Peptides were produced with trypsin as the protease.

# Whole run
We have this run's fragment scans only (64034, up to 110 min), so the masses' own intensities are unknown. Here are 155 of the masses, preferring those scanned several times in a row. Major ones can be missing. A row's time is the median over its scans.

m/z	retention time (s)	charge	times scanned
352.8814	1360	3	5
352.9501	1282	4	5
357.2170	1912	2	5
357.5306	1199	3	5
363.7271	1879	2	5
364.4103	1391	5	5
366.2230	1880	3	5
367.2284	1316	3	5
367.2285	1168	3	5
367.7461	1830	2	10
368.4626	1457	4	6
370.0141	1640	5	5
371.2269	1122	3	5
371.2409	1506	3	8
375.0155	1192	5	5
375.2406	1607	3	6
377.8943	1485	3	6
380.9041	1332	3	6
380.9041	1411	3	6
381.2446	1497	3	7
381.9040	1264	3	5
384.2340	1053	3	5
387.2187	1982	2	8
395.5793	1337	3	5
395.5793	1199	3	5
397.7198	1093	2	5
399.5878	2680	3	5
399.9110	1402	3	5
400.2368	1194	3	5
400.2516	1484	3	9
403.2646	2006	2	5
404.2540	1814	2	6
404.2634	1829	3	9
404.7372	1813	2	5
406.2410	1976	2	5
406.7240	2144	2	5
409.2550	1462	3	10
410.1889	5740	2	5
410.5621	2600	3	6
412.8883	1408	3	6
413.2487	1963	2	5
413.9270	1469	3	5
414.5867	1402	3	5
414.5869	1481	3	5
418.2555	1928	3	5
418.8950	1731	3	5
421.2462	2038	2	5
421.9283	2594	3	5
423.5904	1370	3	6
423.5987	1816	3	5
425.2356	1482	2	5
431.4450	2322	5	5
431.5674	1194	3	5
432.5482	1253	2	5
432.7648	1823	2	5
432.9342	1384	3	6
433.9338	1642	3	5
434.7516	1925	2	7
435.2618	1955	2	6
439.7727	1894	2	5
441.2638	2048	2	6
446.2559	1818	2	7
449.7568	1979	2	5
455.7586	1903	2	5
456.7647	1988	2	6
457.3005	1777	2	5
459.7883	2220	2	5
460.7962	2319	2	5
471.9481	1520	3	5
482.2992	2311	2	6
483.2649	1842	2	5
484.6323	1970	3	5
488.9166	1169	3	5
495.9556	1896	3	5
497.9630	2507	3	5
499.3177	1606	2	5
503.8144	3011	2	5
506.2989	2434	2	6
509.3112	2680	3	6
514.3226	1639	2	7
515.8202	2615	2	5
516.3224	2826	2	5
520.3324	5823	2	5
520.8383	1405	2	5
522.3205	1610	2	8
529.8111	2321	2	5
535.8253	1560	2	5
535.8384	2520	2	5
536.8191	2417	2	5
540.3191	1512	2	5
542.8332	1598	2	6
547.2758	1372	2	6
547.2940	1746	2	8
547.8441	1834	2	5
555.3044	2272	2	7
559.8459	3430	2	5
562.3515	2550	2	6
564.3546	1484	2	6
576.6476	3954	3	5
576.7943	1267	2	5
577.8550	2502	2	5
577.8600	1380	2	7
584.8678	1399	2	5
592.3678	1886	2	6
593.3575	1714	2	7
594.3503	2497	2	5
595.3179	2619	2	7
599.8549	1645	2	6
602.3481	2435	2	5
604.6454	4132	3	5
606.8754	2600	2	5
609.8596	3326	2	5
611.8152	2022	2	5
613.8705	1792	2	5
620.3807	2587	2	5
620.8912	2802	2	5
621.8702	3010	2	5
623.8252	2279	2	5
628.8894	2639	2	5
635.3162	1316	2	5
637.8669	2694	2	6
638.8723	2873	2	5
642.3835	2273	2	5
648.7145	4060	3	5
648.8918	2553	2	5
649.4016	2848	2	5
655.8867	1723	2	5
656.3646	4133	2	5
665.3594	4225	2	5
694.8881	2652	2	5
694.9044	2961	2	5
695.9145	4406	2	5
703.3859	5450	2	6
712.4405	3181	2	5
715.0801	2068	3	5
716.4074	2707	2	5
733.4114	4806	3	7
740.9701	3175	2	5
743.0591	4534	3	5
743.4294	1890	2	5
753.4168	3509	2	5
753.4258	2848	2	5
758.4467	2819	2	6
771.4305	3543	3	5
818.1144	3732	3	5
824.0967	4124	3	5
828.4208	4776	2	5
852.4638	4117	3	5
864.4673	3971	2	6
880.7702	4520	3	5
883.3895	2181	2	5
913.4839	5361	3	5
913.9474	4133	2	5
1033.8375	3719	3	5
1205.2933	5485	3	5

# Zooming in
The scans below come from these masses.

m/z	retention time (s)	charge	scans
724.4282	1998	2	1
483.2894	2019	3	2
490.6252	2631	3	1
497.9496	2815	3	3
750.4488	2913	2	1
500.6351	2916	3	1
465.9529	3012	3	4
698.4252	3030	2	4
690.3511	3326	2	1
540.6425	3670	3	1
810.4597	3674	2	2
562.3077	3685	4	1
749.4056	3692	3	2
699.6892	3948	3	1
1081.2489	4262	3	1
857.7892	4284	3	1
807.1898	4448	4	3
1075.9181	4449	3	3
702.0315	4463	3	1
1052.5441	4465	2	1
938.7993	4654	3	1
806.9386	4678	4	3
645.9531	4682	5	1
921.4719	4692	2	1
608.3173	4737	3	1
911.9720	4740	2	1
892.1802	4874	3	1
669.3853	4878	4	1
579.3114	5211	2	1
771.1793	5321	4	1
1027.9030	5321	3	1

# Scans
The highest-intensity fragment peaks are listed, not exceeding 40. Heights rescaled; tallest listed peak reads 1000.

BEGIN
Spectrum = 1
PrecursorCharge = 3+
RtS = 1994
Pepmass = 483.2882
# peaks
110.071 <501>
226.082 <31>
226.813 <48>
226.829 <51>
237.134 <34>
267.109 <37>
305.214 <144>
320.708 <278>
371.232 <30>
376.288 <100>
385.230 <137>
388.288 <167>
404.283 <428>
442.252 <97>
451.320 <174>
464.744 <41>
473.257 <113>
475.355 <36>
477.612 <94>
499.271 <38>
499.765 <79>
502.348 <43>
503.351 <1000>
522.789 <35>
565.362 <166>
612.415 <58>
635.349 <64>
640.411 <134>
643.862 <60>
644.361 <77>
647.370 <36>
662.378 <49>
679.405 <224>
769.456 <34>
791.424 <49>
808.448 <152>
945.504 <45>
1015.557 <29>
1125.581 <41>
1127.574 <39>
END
Matches:
#1 (tmtpro)-VVHENNK(tmtpro) | firm, 99%
Ions assigned: imm(H) = 110.071, int(VH) = 237.134, int(HE) = 267.109, tag ion = 305.214, b3++ = 320.708, a1 = 376.288, b4++ = 385.230, b1 = 404.283, b5++ = 442.252, y1 = 451.320, y5-NH3++ = 464.744, y5++ = 473.257, a2 = 475.355, p-NH3+++ = 477.612, b6++ = 499.271, b2 = 503.351, y6++ = 522.789, y2 = 565.362, a3 = 612.415, b3 = 640.411, y3-NH3 = 662.378, y3 = 679.405, b4 = 769.456, y4-NH3 = 791.424, y4 = 808.448, y5 = 945.504

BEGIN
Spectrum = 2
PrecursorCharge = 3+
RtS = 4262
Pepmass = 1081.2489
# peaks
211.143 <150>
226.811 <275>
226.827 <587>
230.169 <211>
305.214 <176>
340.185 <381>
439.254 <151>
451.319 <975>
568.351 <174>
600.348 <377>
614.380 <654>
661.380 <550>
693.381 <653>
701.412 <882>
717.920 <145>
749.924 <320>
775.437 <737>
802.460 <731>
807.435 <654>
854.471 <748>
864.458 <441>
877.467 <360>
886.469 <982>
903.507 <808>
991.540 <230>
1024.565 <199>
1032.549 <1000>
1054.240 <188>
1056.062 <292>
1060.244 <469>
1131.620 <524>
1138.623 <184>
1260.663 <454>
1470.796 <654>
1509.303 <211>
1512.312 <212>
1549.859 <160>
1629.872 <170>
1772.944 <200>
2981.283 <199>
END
Matches:
#1 (tmtpro)-M(ox)SK(tmtpro)VEADLN(deam)GTPIEVETTSYK(tmtpro) | firm, 99%
Ions assigned: int(PI) = 211.143, tag ion = 305.214, int(PIE) = 340.185, int(PIEV) = 439.254, y1 = 451.319, b5++ = 600.348, y2 = 614.380, b7++ = 693.381, y3 = 701.412, b8++ = 749.924, y4 = 802.460, b9++ = 807.435, b11-H2O++ = 877.467, b11++ = 886.469, y5 = 903.507, b13++ = 991.540, y6 = 1032.549, b14++ = 1056.062, y7 = 1131.620, y8 = 1260.663, y10 = 1470.796, b9-CH4SO = 1549.859

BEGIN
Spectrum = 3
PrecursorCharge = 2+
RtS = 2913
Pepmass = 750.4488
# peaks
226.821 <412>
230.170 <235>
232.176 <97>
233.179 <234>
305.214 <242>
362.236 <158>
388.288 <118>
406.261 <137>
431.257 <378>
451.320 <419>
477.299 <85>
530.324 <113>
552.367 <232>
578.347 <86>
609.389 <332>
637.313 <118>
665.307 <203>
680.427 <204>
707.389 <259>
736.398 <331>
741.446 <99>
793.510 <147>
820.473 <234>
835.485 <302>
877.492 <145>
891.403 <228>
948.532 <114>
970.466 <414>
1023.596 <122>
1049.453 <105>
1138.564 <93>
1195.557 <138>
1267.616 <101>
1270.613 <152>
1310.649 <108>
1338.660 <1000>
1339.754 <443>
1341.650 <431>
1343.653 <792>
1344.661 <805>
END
Matches:
#1 (tmtpro)-TATELGATK(tmtpro) | firm, 99%
Ions assigned: tag ion = 305.214, b1 = 406.261, y1 = 451.320, b2 = 477.299, y2 = 552.367, b3 = 578.347, y4 = 680.427, b4 = 707.389, p-H2O++ = 741.446, y5 = 793.510, b5 = 820.473, b6 = 877.492, b7 = 948.532, y7 = 1023.596

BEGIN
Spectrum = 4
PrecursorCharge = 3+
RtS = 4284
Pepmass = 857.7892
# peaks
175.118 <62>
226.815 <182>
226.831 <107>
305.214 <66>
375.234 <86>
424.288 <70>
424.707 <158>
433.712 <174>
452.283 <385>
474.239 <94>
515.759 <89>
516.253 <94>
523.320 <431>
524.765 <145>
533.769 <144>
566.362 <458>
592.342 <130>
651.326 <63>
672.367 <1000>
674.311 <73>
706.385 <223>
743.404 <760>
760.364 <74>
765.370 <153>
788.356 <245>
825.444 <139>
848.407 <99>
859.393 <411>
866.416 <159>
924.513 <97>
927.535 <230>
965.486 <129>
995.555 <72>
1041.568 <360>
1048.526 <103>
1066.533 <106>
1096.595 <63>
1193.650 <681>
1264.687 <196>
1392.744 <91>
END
Matches:
#1 (tmtpro)-DSGSNTVTLQAPTAVSTSYVLR | firm, 99%
Ions assigned: y1 = 175.118, tag ion = 305.214, b4 = 651.326, b5 = 765.370, y7 = 825.444, b6-H2O = 848.407, b6 = 866.416, y8 = 924.513, b7 = 965.486, y9 = 995.555, b8-H2O = 1048.526, b8 = 1066.533, y10 = 1096.595, y11 = 1193.650, y12 = 1264.687, y13 = 1392.744

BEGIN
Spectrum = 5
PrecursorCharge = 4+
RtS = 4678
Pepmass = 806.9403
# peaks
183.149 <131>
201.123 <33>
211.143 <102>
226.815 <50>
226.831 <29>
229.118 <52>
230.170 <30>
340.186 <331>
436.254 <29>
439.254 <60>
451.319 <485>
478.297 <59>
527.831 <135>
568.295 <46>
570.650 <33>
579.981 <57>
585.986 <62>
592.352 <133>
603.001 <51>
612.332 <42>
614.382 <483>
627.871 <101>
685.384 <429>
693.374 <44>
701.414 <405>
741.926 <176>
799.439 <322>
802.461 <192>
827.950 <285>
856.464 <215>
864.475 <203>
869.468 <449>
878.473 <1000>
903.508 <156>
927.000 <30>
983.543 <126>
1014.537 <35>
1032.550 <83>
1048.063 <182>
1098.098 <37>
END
Against scan 2, the neutral mass is about 16.99 Da lighter. Shared peaks include scan 2's y1, y2, y3, y4, y5 and y6.
Matches:
#1 (tmtpro)-MSK(tmtpro)VEADLNGTPIEVETTSYK(tmtpro) | firm, 99%
Ions assigned: int(PI-CO) = 183.149, int(VE-CO) = 201.123, int(PI) = 211.143, int(VE) = 229.118, int(PIE) = 340.186, b1 = 436.254, int(PIEV) = 439.254, y1 = 451.319, b3++ = 478.297, b4++ = 527.831, y18++++ = 568.295, b5++ = 592.352, y2 = 614.382, b6++ = 627.871, b7++ = 685.384, y3 = 701.414, b8++ = 741.926, y4 = 802.461, b11-NH3++ = 869.468, y5 = 903.508, y6-H2O = 1014.537, y6 = 1032.550

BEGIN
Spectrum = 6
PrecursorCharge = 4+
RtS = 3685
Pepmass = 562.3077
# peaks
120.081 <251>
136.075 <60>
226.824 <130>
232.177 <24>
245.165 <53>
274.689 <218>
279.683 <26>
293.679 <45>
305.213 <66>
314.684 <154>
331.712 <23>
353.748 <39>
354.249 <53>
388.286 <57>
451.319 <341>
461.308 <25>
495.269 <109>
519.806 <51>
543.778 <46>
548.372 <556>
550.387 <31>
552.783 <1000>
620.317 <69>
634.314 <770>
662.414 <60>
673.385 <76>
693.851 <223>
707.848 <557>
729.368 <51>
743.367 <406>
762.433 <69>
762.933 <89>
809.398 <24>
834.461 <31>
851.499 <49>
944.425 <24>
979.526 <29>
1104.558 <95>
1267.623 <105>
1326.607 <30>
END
Matches:
#1 (tmtpro)-RLENGDDYFAVNPK(tmtpro) | firm, 99%
Ions assigned: imm(F) = 120.081, imm(Y) = 136.075, y2++ = 274.689, tag ion = 305.213, y3++ = 331.712, y1 = 451.319, b6++ = 495.269, b7-H2O++ = 543.778, y2 = 548.372, b7++ = 552.783, b8++ = 634.314, y3 = 662.414, b9++ = 707.848, b10++ = 743.367, b7 = 1104.558, b8 = 1267.623

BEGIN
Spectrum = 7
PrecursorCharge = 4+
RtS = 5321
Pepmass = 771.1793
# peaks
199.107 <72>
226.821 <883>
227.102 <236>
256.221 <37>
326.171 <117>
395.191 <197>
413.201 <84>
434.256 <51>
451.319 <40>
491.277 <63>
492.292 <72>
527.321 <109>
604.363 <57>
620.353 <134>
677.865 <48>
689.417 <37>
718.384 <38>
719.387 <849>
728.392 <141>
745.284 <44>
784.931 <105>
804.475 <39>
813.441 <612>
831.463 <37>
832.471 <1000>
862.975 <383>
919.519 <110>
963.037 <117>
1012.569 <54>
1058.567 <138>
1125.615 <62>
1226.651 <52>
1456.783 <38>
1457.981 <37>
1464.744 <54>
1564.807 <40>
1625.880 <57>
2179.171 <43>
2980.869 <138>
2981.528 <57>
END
Matches:
#1 (tmtpro)-EGLDIPEVSLVGITDADK(tmtpro)EGFLR | firm, 99%
Ions assigned: int(PE-CO) = 199.107, int(PE) = 227.102, int(DIP) = 326.171, int(PEVS) = 413.201, b1 = 434.256, b2 = 491.277, y4 = 492.292, y6++ = 527.321, b3 = 604.363, y8++ = 620.353, y9++ = 677.865, b4 = 719.387, y10++ = 728.392, y11++ = 784.931, a5 = 804.475, y12++ = 813.441, b5 = 832.471, y13++ = 862.975, y14++ = 919.519, y15++ = 963.037, y16++ = 1012.569, b7 = 1058.567, y18++ = 1125.615, b9-H2O = 1226.651, y12 = 1625.880

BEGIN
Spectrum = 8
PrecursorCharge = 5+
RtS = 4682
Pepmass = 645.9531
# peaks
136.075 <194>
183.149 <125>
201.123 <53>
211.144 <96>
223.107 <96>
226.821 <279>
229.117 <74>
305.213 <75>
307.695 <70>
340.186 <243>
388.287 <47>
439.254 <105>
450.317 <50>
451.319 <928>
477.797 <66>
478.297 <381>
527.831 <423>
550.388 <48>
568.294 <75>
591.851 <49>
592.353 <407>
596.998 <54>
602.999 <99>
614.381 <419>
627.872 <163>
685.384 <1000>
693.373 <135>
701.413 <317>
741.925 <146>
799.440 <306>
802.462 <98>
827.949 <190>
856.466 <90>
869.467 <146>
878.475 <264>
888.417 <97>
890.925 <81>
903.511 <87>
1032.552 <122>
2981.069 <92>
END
Compared with scan 5, this peptide measures about 1.00 Da heavier. Recurring here: scan 5's b7++, b8++, y1, y2, y3, y4, y5 and y6.
Matches:
#1 (tmtpro)-MSK(tmtpro)VEADLN(deam)GTPIEVETTSYK(tmtpro) | firm, 99%
Ions assigned: imm(Y) = 136.075, int(PI-CO) = 183.149, int(VE-CO) = 201.123, int(PI) = 211.144, int(VE) = 229.117, tag ion = 305.213, y2++ = 307.695, int(PIE) = 340.186, int(PIEV) = 439.254, y1 = 451.319, b3++ = 478.297, b4++ = 527.831, int(PIEVE) = 568.294, b5++ = 592.353, y2 = 614.381, b6++ = 627.872, b7++ = 685.384, y3 = 701.413, b8++ = 741.925, b9++ = 799.440, y4 = 802.462, b10++ = 827.949, b11-H2O++ = 869.467, b11++ = 878.475, y5 = 903.511, y6 = 1032.552

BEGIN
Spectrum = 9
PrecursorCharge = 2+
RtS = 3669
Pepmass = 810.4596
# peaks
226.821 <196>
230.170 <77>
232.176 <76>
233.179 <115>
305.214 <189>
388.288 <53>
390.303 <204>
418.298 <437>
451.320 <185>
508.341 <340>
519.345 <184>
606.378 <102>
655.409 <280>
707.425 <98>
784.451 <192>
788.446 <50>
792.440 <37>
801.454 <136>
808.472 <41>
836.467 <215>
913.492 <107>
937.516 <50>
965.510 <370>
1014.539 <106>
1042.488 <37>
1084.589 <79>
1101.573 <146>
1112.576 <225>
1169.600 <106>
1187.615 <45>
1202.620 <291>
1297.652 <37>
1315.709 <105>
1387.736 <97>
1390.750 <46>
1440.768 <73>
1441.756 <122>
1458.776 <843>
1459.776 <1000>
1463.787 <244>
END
Matches:
#1 (tmtpro)-LTSTEEFGK(tmtpro) | firm, 99%
Ions assigned: tag ion = 305.214, a1 = 390.303, b1 = 418.298, y1 = 451.320, y2 = 508.341, b2 = 519.345, b3 = 606.378, y3 = 655.409, b4 = 707.425, y4 = 784.451, p-H2O++ = 801.454, a5 = 808.472, b5 = 836.467, y5 = 913.492, a6 = 937.516, b6 = 965.510, y6 = 1014.539, a7 = 1084.589, y7 = 1101.573, b7 = 1112.576, b8 = 1169.600, y8 = 1202.620

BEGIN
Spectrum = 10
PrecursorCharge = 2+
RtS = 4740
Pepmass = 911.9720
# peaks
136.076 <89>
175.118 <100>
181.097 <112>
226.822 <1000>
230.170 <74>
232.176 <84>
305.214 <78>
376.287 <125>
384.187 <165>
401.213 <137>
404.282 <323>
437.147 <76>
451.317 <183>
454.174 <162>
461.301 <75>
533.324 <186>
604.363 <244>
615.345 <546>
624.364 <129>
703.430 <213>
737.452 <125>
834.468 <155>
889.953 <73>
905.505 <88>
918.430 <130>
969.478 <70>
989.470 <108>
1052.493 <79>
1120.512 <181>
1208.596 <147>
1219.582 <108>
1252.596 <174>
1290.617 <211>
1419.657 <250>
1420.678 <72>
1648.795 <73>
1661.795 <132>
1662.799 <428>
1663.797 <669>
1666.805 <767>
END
Matches:
#1 (tmtpro)-VEAVMAGMDITPER | firm, 99%
Ions assigned: y1 = 175.118, tag ion = 305.214, a1 = 376.287, y3-NH3 = 384.187, y3 = 401.213, b1 = 404.282, b2 = 533.324, b3 = 604.363, y5 = 615.345, b4 = 703.430, b5 = 834.468, b6 = 905.505, y8 = 918.430, y9 = 989.470, y10 = 1120.512, b9 = 1208.596, y11 = 1219.582, y12 = 1290.617, y13 = 1419.657

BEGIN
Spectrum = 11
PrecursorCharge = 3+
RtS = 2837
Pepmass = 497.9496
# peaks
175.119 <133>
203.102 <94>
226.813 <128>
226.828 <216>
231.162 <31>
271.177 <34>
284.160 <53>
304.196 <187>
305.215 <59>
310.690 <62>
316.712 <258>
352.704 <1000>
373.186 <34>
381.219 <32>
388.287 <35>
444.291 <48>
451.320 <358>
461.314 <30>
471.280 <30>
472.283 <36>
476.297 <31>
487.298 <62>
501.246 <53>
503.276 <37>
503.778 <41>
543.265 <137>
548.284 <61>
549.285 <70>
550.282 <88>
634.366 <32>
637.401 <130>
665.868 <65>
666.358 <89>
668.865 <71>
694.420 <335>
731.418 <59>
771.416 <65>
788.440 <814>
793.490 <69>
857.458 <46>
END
Matches:
#1 (tmtpro)-RQN(deam)GPFAQIR | firm, 98%
Ions assigned: y1 = 175.119, b1++ = 231.162, y2-NH3 = 271.177, tag ion = 305.215, b3++ = 352.704, int(GPFA) = 373.186, b1 = 461.314, y4 = 487.298, b6++ = 503.276, b6++ M+1 = 503.778, y5 = 634.366, y6 = 731.418, y7-NH3 = 771.416, y7 = 788.440

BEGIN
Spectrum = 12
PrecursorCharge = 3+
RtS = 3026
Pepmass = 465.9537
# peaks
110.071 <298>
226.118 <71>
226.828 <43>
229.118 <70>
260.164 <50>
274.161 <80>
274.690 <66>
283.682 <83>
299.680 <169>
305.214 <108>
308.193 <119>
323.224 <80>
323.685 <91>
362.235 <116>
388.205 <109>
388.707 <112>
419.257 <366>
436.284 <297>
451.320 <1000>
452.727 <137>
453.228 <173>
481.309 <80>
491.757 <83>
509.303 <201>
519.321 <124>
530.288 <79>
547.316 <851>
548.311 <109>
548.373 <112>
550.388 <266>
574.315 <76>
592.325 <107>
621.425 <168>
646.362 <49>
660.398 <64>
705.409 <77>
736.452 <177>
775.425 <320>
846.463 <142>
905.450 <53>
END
Matches:
#1 (tmtpro)-NQLDAVK(tmtpro) | good, 95%
Ions assigned: int(LD) = 229.118, tag ion = 305.214, b1 = 419.257, y1 = 451.320, a2 = 519.321, b2-NH3 = 530.288, b2 = 547.316, y2 = 550.388, y3 = 621.425, b3 = 660.398, y4 = 736.452, b4 = 775.425, b5 = 846.463

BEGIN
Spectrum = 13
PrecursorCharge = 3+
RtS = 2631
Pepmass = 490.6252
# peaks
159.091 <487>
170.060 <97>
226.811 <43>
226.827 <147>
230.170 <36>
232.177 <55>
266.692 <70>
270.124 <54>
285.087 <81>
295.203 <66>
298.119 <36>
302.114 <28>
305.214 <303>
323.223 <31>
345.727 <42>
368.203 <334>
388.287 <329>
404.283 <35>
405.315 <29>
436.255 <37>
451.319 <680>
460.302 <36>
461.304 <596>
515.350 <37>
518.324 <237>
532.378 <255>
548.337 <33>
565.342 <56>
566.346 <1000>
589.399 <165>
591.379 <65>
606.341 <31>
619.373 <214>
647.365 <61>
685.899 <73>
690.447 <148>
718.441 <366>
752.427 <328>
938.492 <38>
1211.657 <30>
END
Matches:
#1 VK(tmtpro)GEWDK(tmtpro) | firm, 99%
Ions assigned: imm(W) = 159.091, b2++ = 266.692, b3++ = 295.203, int(WD) = 302.114, tag ion = 305.214, y3-NH3++ = 368.203, y1 = 451.319, b2-NH3 = 515.350, b2 = 532.378, y2-H2O = 548.337, y2 = 566.346, b3 = 589.399, int(K(tmtpro)GE) = 619.373, y6++ = 685.899, a4 = 690.447, b4 = 718.441, y3 = 752.427, y5 = 938.492

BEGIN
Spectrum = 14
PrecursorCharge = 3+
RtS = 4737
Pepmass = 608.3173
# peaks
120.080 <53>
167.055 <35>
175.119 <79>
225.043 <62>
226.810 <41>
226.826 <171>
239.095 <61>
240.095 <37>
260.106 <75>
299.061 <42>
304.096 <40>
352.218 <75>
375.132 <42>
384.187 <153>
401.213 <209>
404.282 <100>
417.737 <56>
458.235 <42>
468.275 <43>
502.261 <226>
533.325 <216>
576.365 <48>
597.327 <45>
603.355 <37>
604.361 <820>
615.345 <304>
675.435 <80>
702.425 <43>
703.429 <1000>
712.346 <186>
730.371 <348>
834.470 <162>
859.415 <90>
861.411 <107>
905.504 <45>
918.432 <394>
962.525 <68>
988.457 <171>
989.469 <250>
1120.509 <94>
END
The same neutral mass as scan 10, at another charge and at about the same time. Recurring here: that scan's b5, b6, y1, y3, y5, y8, y9 and y10.
Matches:
#1 (tmtpro)-VEAVMAGMDITPER | firm, 99%
Ions assigned: y1 = 175.119, int(MAG) = 260.106, int(GMD) = 304.096, int(AGMD) = 375.132, y3-NH3 = 384.187, y3 = 401.213, b1 = 404.282, y4 = 502.261, b2 = 533.325, a3 = 576.365, b3 = 604.361, y5 = 615.345, a4 = 675.435, b4 = 703.429, y6 = 730.371, b5 = 834.470, y7 = 861.411, b6 = 905.504, y8 = 918.432, b7 = 962.525, y9 = 989.469, y10 = 1120.509

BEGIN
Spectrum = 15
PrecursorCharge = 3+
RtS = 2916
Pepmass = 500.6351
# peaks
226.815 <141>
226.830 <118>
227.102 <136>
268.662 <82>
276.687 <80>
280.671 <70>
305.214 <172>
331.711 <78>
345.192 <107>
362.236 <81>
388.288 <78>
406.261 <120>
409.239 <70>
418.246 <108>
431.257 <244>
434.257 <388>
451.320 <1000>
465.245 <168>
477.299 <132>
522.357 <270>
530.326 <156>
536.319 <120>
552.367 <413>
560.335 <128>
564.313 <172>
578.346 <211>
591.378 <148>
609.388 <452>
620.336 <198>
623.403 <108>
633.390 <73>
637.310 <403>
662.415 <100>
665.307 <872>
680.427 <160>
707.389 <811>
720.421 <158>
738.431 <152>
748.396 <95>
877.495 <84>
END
Same neutral mass as scan 3, at another charge and at about the same time. Shared peaks include scan 3's b1, b2, b3, b4, b6, y1, y2 and y4.
Matches:
#1 (tmtpro)-TATELGATK(tmtpro) | firm, 99%
Ions assigned: y2++ = 276.687, tag ion = 305.214, y4-H2O++ = 331.711, b1 = 406.261, y1 = 451.320, b2 = 477.299, y2 = 552.367, b3-H2O = 560.335, b3 = 578.346, y3 = 623.403, y4-H2O = 662.415, y4 = 680.427, b4 = 707.389, b6 = 877.495

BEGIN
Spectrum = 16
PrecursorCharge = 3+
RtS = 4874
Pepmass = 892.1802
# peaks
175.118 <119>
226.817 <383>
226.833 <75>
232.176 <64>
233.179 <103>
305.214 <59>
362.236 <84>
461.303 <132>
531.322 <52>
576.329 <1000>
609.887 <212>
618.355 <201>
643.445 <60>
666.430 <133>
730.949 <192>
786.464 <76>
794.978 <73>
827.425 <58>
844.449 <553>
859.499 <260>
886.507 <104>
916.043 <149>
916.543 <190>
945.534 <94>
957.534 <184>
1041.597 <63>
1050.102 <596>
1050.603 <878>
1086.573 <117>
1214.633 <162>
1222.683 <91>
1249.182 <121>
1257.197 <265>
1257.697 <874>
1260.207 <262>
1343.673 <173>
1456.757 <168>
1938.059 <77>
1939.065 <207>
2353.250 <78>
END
Matches:
#1 (tmtpro)-GVDPLK(tmtpro)LEQELPESGVSLR | firm, 99%
Ions assigned: y1 = 175.118, tag ion = 305.214, b1 = 362.236, b2 = 461.303, y5 = 531.322, b3 = 576.329, b6++ = 609.887, y6 = 618.355, int(PLK(tmtpro)) = 643.445, b7++ = 666.430, b8++ = 730.949, b5 = 786.464, b9++ = 794.978, y8-NH3 = 827.425, y8 = 844.449, b10++ = 859.499, p-NH3+++ = 886.507, b11++ = 916.043, b11++ M+1 = 916.543, y9 = 957.534, y16-NH3++ = 1041.597, y16++ = 1050.102, y16++ M+1 = 1050.603, y10 = 1086.573, y11 = 1214.633, y12 = 1343.673, y13 = 1456.757

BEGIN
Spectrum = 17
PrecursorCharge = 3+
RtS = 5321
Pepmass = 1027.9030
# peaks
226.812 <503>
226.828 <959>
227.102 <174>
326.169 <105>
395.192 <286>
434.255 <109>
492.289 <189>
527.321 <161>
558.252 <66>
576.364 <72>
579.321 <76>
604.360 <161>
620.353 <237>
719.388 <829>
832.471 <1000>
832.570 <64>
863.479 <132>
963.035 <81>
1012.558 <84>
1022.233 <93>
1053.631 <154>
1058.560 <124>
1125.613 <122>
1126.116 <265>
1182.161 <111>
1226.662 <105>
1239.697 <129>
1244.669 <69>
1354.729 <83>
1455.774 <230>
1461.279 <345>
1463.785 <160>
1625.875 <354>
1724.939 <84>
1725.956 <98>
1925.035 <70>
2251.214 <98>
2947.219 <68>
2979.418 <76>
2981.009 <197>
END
The same neutral mass as scan 7, in a different charge state and at about the same time. Shared peaks include scan 7's b7, y4, y6++, y8++, y12, y15++, y16++ and y18++.
Matches:
#1 (tmtpro)-EGLDIPEVSLVGITDADK(tmtpro)EGFLR | firm, 99%
Ions assigned: int(PE) = 227.102, int(DIP) = 326.169, b1 = 434.255, y4 = 492.289, y6++ = 527.321, a3 = 576.364, b3 = 604.360, y8++ = 620.353, b4 = 719.388, b5 = 832.471, y15++ = 963.035, y16++ = 1012.558, p-NH3+++ = 1022.233, y6 = 1053.631, b7 = 1058.560, y18++ = 1125.613, y18++ M+1 = 1126.116, y19++ = 1182.161, b9-H2O = 1226.662, y8 = 1239.697, b9 = 1244.669, y9 = 1354.729, y10 = 1455.774, y12 = 1625.875, y13 = 1724.939, y13 M+1 = 1725.956, y15 = 1925.035

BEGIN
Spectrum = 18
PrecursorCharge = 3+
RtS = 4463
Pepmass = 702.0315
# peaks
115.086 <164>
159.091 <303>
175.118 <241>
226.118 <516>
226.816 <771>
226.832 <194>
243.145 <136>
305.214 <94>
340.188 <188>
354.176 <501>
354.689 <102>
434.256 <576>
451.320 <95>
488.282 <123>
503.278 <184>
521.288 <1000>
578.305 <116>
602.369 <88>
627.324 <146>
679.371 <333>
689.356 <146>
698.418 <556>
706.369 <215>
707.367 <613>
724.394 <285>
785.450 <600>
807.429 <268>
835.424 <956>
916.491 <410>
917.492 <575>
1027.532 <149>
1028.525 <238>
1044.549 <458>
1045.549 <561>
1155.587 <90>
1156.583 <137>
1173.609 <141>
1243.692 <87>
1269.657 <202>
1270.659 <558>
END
Matches:
#1 (tmtpro)-ESWQPQQMSPLALER | firm, 99%
Ions assigned: imm(W) = 159.091, y1 = 175.118, int(QP) = 226.118, tag ion = 305.214, int(QPQ) = 354.176, b1 = 434.256, y4 = 488.282, b2-H2O = 503.278, b2 = 521.288, a3 = 679.371, b3-H2O = 689.356, y6 = 698.418, b3 = 707.367, y7 = 785.450, a4 = 807.429, b4 = 835.424, y8 = 916.491, y9 = 1044.549, y9 M+1 = 1045.549, y10-NH3 = 1155.587, y11 = 1269.657

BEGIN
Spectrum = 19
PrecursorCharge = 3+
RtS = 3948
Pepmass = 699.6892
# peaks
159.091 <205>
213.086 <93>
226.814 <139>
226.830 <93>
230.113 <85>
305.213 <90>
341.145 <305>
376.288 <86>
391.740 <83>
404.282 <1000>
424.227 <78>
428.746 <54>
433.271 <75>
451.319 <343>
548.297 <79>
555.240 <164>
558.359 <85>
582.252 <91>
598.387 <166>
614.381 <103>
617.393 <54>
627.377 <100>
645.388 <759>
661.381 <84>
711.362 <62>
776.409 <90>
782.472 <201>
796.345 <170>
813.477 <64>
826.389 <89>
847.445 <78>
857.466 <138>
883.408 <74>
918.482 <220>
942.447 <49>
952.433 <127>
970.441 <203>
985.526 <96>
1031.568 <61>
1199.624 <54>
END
Matches:
#1 (tmtpro)-QYDDGSWQNTFK(tmtpro) | firm, 99%
Ions assigned: imm(W) = 159.091, tag ion = 305.213, b1 = 433.271, y1 = 451.319, y2 = 598.387, b3 = 711.362, y4 = 813.477, b4 = 826.389, b5 = 883.408, a6 = 942.447, b6-H2O = 952.433, b6 = 970.441

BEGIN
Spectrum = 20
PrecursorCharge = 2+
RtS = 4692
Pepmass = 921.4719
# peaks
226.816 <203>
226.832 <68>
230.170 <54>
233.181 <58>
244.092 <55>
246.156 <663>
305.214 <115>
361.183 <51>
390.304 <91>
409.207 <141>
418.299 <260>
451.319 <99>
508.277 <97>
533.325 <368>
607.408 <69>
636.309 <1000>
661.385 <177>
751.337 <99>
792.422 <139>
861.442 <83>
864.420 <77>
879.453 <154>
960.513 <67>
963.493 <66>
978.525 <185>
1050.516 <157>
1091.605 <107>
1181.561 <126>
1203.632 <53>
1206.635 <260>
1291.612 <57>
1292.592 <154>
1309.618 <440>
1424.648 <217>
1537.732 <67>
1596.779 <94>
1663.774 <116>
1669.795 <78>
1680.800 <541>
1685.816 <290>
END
Matches:
#1 (tmtpro)-LDQMSVIDFQDAR | firm, 99%
Ions assigned: int(DQ) = 244.092, y2 = 246.156, tag ion = 305.214, y3 = 361.183, a1 = 390.304, b1 = 418.299, b2 = 533.325, y5 = 636.309, b3 = 661.385, y6 = 751.337, b4 = 792.422, b5-H2O = 861.442, y7 = 864.420, b5 = 879.453, b6-H2O = 960.513, y8 = 963.493, b6 = 978.525, y9 = 1050.516, b7 = 1091.605, y10 = 1181.561, b8 = 1206.635, y11-H2O = 1291.612, y11-NH3 = 1292.592, y11 = 1309.618, y12 = 1424.648, b11 = 1596.779

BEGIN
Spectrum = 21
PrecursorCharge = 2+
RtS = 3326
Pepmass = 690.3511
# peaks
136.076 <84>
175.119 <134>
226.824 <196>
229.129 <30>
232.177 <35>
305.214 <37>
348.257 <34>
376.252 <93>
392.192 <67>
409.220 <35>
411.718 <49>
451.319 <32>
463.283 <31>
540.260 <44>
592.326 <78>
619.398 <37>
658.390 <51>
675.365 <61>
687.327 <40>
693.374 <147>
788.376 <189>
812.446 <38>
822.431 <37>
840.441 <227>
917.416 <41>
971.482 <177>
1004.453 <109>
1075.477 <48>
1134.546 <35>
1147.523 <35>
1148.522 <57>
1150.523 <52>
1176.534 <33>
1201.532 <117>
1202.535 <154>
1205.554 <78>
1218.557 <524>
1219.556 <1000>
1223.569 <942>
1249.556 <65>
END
Matches:
#1 (tmtpro)-ASETFMYAR | firm, 99%
Ions assigned: imm(Y) = 136.076, y1 = 175.119, y2-NH3 = 229.129, tag ion = 305.214, a1 = 348.257, b1 = 376.252, y3-NH3 = 392.192, y3 = 409.220, b2 = 463.283, y4 = 540.260, b3 = 592.326, b4-H2O = 675.365, y5 = 687.327, b4 = 693.374, y6 = 788.376, a5 = 812.446, b5-H2O = 822.431, b5 = 840.441, y7 = 917.416, b6 = 971.482, y8 = 1004.453, b7 = 1134.546

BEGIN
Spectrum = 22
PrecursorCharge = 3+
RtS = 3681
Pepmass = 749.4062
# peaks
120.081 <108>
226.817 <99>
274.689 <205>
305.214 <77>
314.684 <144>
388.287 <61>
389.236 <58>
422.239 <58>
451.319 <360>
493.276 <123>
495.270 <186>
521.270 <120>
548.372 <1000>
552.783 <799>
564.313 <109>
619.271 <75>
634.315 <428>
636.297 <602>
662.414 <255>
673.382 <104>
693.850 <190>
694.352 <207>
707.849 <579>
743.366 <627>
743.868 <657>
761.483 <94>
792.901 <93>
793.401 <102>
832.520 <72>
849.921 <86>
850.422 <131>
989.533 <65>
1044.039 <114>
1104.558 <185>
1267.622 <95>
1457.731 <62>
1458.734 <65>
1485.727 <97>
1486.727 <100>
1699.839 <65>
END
The same neutral mass as scan 6, in a different charge state and at about the same time. Recurring here: scan 6's b8, b8++, b9++, b10++, y1, y2, y2++ and y3.
Matches:
#1 (tmtpro)-RLENGDDYFAVNPK(tmtpro) | firm, 99%
Ions assigned: imm(F) = 120.081, y2++ = 274.689, tag ion = 305.214, y1 = 451.319, b6++ = 495.270, y2 = 548.372, b7++ = 552.783, b8++ = 634.315, y3 = 662.414, b9++ = 707.849, b10++ = 743.366, b10++ M+1 = 743.868, y4 = 761.483, b11++ = 792.901, b11++ M+1 = 793.401, y5 = 832.520, b12++ = 849.921, b12++ M+1 = 850.422, b6 = 989.533, b7 = 1104.558, b8 = 1267.622, a10 = 1457.731, a10 M+1 = 1458.734, b10 = 1485.727, b10 M+1 = 1486.727

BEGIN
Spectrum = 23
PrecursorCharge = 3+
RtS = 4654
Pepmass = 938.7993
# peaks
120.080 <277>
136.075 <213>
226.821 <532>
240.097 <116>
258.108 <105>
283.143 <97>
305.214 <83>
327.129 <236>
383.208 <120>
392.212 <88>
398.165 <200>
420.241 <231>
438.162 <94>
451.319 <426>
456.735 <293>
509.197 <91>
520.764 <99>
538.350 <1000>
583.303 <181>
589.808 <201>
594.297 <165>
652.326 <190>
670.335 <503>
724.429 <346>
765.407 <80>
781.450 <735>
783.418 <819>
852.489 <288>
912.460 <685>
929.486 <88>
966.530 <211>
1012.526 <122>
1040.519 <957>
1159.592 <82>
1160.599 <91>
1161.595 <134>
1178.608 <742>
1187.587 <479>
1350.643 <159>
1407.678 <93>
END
Matches:
#1 (tmtpro)-DYSLEQFYGTQPDNAGWSK(tmtpro) | firm, 99%
Ions assigned: imm(F) = 120.080, imm(Y) = 136.075, int(EQ-H2O) = 240.097, int(EQ) = 258.108, tag ion = 305.214, int(PDN) = 327.129, int(PDNA) = 398.165, b1 = 420.241, y1 = 451.319, y2 = 538.350, b2 = 583.303, y8++ = 589.808, b3-H2O = 652.326, b3 = 670.335, y3 = 724.429, b4-H2O = 765.407, y4 = 781.450, b4 = 783.418, y5 = 852.489, b5 = 912.460, y6 = 966.530, a6 = 1012.526, b6 = 1040.519, a7 = 1159.592, y8-H2O = 1160.599, y8 = 1178.608, b7 = 1187.587, b8 = 1350.643, b9 = 1407.678

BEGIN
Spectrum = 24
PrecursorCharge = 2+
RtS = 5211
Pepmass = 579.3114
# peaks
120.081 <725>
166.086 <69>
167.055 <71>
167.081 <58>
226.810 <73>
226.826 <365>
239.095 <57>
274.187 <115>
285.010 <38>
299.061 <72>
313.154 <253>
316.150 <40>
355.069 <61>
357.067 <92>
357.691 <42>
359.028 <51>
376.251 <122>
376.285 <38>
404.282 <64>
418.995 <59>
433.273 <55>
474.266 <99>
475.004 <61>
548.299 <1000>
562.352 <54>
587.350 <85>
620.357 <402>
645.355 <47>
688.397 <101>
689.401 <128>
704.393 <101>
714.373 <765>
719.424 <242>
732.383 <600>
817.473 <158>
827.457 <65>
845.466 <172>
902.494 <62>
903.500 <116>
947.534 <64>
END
Matches:
#1 (tmtpro)-AGDPSLFF | firm, 99%
Ions assigned: imm(F) = 120.081, y1 = 166.086, y2 = 313.154, b1 = 376.251, b2 = 433.273, b3 = 548.299, b4 = 645.355, a5 = 704.393, b5-H2O = 714.373, b5 = 732.383, a6 = 817.473, b6-H2O = 827.457, b6 = 845.466
Apparently also in the isolation window: (tmtpro)-VTDVIDVTIAEVR, charge 3, m/z 578.67; its peaks: y2 = 274.187, y4 = 474.266, y5 = 587.350, b3 = 620.357, y6 = 688.397, b4 = 719.424, y8 = 902.494, b6 = 947.534

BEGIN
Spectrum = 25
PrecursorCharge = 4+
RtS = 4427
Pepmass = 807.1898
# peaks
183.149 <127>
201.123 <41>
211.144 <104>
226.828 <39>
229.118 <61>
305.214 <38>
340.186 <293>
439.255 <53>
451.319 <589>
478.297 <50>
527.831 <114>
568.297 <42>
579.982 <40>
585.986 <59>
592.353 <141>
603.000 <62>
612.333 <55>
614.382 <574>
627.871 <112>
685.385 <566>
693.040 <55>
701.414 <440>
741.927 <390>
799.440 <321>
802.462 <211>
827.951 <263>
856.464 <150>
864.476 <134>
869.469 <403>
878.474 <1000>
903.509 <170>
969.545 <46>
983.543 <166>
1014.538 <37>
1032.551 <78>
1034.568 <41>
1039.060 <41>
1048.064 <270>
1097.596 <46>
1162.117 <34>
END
Same neutral mass as scan 8, at another charge, but 4 min earlier. The peaks in common include scan 8's b10++, b11++, y1, y2, y3, y4, y5 and y6.
Matches:
#1 (tmtpro)-MSK(tmtpro)VEADLN(deam)GTPIEVETTSYK(tmtpro) | firm, 98%
Ions assigned: int(PI-CO) = 183.149, int(VE-CO) = 201.123, int(PI) = 211.144, int(VE) = 229.118, tag ion = 305.214, int(PIE) = 340.186, int(PIEV) = 439.255, y1 = 451.319, b3++ = 478.297, b4++ = 527.831, int(PIEVE) = 568.297, b5++ = 592.353, y2 = 614.382, b6++ = 627.871, b7++ = 685.385, y3 = 701.414, b8++ = 741.927, b9++ = 799.440, y4 = 802.462, b10++ = 827.951, b11-H2O++ = 869.469, b11++ = 878.474, y5 = 903.509, b13++ = 983.543, y6-H2O = 1014.538, y6 = 1032.551, b14-H2O++ = 1039.060, b14++ = 1048.064, b15++ = 1097.596, b16++ = 1162.117

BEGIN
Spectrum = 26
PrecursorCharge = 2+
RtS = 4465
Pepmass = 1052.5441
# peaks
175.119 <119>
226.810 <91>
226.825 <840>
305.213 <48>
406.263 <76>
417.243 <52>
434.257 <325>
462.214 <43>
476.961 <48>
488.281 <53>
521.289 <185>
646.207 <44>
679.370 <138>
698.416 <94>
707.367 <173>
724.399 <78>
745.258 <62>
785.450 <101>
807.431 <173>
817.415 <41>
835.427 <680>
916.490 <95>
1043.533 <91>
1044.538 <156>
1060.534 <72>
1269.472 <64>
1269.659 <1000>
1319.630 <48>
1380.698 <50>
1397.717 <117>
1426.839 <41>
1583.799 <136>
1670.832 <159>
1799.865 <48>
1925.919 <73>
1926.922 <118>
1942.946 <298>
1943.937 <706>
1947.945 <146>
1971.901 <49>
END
Same neutral mass as scan 18, at another charge and at about the same time. Shared peaks include scan 18's b4, y1, y4, y6, y7, y8, y9 and y11.
Matches:
#1 (tmtpro)-ESWQPQQMSPLALER | firm, 99%
Ions assigned: y1 = 175.119, tag ion = 305.213, a1 = 406.263, y3 = 417.243, b1 = 434.257, y4 = 488.281, b2 = 521.289, a3 = 679.370, y6 = 698.416, b3 = 707.367, y7 = 785.450, a4 = 807.431, b4-H2O = 817.415, b4 = 835.427, y8 = 916.490, p-H2O++ = 1043.533, y9 = 1044.538, b6 = 1060.534, y11 = 1269.659, b8 = 1319.630, y12-NH3 = 1380.698, y12 = 1397.717, y13 = 1583.799, y14 = 1670.832

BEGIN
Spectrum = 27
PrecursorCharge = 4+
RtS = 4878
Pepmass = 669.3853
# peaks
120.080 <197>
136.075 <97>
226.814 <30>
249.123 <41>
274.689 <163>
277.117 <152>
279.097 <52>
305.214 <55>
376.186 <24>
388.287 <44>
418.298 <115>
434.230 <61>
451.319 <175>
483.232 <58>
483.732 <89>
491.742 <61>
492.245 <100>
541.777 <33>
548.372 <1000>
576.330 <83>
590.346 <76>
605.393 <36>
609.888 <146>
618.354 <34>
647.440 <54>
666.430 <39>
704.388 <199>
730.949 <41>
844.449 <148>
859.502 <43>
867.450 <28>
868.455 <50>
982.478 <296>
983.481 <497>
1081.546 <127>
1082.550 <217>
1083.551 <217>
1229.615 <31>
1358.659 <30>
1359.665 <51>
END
The same neutral mass as scan 16, in a different charge state and at about the same time. Recurring here: scan 16's b3, b6++, b7++, b8++, b10++, y6 and y8.
Matches:
#1 (tmtpro)-GVDPLK(tmtpro)LEQELPESGVSLR | good, 90%
Ions assigned: tag ion = 305.214, b3 = 576.330, b6++ = 609.888, y6 = 618.354, b7++ = 666.430, b8++ = 730.949, y8 = 844.449, b10++ = 859.502
Apparently also in the isolation window: (tmtpro)-LGDNYDVFEVPK(tmtpro), charge 3, m/z 668.70; its peaks: y1 = 451.319, y2 = 548.372, b3 = 590.346, y3 = 647.440, b4 = 704.388, b5 = 867.450, b6 = 982.478, b7 = 1081.546

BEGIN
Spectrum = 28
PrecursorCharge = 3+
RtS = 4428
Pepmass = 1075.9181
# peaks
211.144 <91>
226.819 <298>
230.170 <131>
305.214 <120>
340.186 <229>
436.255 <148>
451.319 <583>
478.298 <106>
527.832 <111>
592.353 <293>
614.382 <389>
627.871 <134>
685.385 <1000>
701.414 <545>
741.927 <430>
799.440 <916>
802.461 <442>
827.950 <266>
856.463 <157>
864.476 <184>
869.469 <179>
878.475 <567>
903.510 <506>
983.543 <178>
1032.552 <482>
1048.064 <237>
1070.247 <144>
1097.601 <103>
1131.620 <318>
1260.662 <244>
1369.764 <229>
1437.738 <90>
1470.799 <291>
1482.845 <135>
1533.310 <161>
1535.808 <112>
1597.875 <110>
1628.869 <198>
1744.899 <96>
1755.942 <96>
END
The same neutral mass as scan 25, in a different charge state and at about the same time. The peaks in common include scan 25's b14++, b15++, y1, y2, y3, y4, y5 and y6.
Matches:
#1 (tmtpro)-MSK(tmtpro)VEADLN(deam)GTPIEVETTSYK(tmtpro) | firm, 99%
Ions assigned: int(PI) = 211.144, tag ion = 305.214, int(PIE) = 340.186, b1 = 436.255, y1 = 451.319, b3++ = 478.298, b4++ = 527.832, b5++ = 592.353, y2 = 614.382, b6++ = 627.871, b7++ = 685.385, y3 = 701.414, b8++ = 741.927, b9++ = 799.440, y4 = 802.461, b10++ = 827.950, b11-H2O++ = 869.469, b11++ = 878.475, y5 = 903.510, b13++ = 983.543, y6 = 1032.552, b14++ = 1048.064, p-NH3+++ = 1070.247, b15++ = 1097.601, y7 = 1131.620, y8 = 1260.662, b7 = 1369.764, y10 = 1470.799, b8 = 1482.845, b9 = 1597.875, y12 = 1628.869, b11 = 1755.942

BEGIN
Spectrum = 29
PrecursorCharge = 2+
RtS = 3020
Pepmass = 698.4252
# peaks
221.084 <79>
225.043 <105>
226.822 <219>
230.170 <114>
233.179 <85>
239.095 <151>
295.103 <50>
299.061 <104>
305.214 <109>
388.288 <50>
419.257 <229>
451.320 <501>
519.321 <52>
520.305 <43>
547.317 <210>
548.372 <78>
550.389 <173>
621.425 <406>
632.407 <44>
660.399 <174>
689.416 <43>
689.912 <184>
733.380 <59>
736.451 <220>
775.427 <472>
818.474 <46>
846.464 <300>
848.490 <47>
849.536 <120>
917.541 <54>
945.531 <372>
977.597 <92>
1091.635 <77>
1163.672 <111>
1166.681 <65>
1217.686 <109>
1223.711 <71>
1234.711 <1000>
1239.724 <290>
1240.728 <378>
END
The same neutral mass as scan 12, in a different charge state and at about the same time. The peaks in common include that scan's b2, b3, b4, b5, y1, y2, y3 and y4.
Matches:
#1 (tmtpro)-NQLDAVK(tmtpro) | firm, 99%
Ions assigned: tag ion = 305.214, b1 = 419.257, y1 = 451.320, a2 = 519.321, b2 = 547.317, y2 = 550.389, y3 = 621.425, a3 = 632.407, b3 = 660.399, p-H2O++ = 689.416, p-NH3++ = 689.912, y4 = 736.451, b4 = 775.427, a5 = 818.474, b5 = 846.464, y5 = 849.536, a6 = 917.541, b6 = 945.531, y6 = 977.597

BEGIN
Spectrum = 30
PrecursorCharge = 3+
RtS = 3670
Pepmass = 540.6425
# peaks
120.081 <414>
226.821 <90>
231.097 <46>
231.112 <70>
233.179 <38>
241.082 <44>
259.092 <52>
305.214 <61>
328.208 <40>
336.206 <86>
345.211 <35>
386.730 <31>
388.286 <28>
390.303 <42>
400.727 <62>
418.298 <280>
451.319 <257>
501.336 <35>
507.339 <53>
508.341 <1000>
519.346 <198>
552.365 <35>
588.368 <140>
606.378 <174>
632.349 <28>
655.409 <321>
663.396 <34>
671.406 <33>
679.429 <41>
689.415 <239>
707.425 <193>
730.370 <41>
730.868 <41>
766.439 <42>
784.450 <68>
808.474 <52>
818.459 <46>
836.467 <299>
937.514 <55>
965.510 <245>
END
Same neutral mass as scan 9, in a different charge state and at about the same time. The peaks in common include scan 9's b3, b4, b5, b6, y1, y2, y3 and y4.
Matches:
#1 (tmtpro)-LTSTEEFGK(tmtpro) | firm, 99%
Ions assigned: imm(F) = 120.081, int(TE) = 231.097, int(EE-H2O) = 241.082, int(EE) = 259.092, tag ion = 305.214, y3++ = 328.208, a1 = 390.303, b1 = 418.298, y1 = 451.319, b2-H2O = 501.336, y2 = 508.341, b2 = 519.346, b3-H2O = 588.368, b3 = 606.378, y3 = 655.409, a4 = 679.429, b4-H2O = 689.415, b4 = 707.425, y4-H2O = 766.439, y4 = 784.450, a5 = 808.474, b5-H2O = 818.459, b5 = 836.467, a6 = 937.514, b6 = 965.510

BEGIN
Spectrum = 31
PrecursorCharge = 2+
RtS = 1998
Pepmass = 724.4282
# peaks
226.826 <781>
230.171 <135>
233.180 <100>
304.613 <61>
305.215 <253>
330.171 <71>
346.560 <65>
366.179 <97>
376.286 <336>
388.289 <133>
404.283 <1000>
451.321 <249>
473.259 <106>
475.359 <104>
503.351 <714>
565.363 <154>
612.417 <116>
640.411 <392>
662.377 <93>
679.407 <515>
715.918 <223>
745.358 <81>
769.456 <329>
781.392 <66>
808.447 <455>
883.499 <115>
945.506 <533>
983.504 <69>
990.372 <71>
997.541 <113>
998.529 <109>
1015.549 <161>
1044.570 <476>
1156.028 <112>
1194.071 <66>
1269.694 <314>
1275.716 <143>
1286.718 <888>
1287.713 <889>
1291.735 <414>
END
Same neutral mass as scan 1, in a different charge state and at about the same time. Shared peaks include that scan's b3, b4, y1, y2, y3, y4, y5 and y5++.
Matches:
#1 (tmtpro)-VVHENNK(tmtpro) | firm, 99%
Ions assigned: tag ion = 305.215, int(VHE) = 366.179, a1 = 376.286, b1 = 404.283, y1 = 451.321, y5++ = 473.259, a2 = 475.359, b2 = 503.351, y2 = 565.363, a3 = 612.417, b3 = 640.411, y3-NH3 = 662.377, y3 = 679.407, p-NH3++ = 715.918, b4 = 769.456, y4 = 808.447, b5 = 883.499, y5 = 945.506, b6 = 997.541, y6 = 1044.570

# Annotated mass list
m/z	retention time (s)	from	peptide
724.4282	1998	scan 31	(tmtpro)-VVHENNK(tmtpro)
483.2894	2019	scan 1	(tmtpro)-VVHENNK(tmtpro)
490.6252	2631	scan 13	VK(tmtpro)GEWDK(tmtpro)
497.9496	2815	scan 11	(tmtpro)-RQN(deam)GPFAQIR
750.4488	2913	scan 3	(tmtpro)-TATELGATK(tmtpro)
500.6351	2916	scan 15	(tmtpro)-TATELGATK(tmtpro)
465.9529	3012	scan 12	(tmtpro)-NQLDAVK(tmtpro)
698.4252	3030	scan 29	(tmtpro)-NQLDAVK(tmtpro)
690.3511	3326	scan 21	(tmtpro)-ASETFMYAR
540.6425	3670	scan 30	(tmtpro)-LTSTEEFGK(tmtpro)
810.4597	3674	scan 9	(tmtpro)-LTSTEEFGK(tmtpro)
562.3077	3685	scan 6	(tmtpro)-RLENGDDYFAVNPK(tmtpro)
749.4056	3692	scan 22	(tmtpro)-RLENGDDYFAVNPK(tmtpro)
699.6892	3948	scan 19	(tmtpro)-QYDDGSWQNTFK(tmtpro)
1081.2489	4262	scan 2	(tmtpro)-M(ox)SK(tmtpro)VEADLN(deam)GTPIEVETTSYK(tmtpro)
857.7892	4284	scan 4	(tmtpro)-DSGSNTVTLQAPTAVSTSYVLR
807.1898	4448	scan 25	(tmtpro)-MSK(tmtpro)VEADLN(deam)GTPIEVETTSYK(tmtpro)
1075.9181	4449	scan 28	(tmtpro)-MSK(tmtpro)VEADLN(deam)GTPIEVETTSYK(tmtpro)
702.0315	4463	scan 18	(tmtpro)-ESWQPQQMSPLALER
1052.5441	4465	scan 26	(tmtpro)-ESWQPQQMSPLALER
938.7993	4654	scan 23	(tmtpro)-DYSLEQFYGTQPDNAGWSK(tmtpro)
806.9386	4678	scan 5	(tmtpro)-MSK(tmtpro)VEADLNGTPIEVETTSYK(tmtpro)
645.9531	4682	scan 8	(tmtpro)-MSK(tmtpro)VEADLN(deam)GTPIEVETTSYK(tmtpro)
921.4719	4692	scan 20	(tmtpro)-LDQMSVIDFQDAR
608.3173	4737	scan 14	(tmtpro)-VEAVMAGMDITPER
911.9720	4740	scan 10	(tmtpro)-VEAVMAGMDITPER
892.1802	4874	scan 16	(tmtpro)-GVDPLK(tmtpro)LEQELPESGVSLR
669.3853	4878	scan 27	(tmtpro)-GVDPLK(tmtpro)LEQELPESGVSLR
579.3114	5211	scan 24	(tmtpro)-AGDPSLFF
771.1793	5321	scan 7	(tmtpro)-EGLDIPEVSLVGITDADK(tmtpro)EGFLR
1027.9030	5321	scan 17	(tmtpro)-EGLDIPEVSLVGITDADK(tmtpro)EGFLR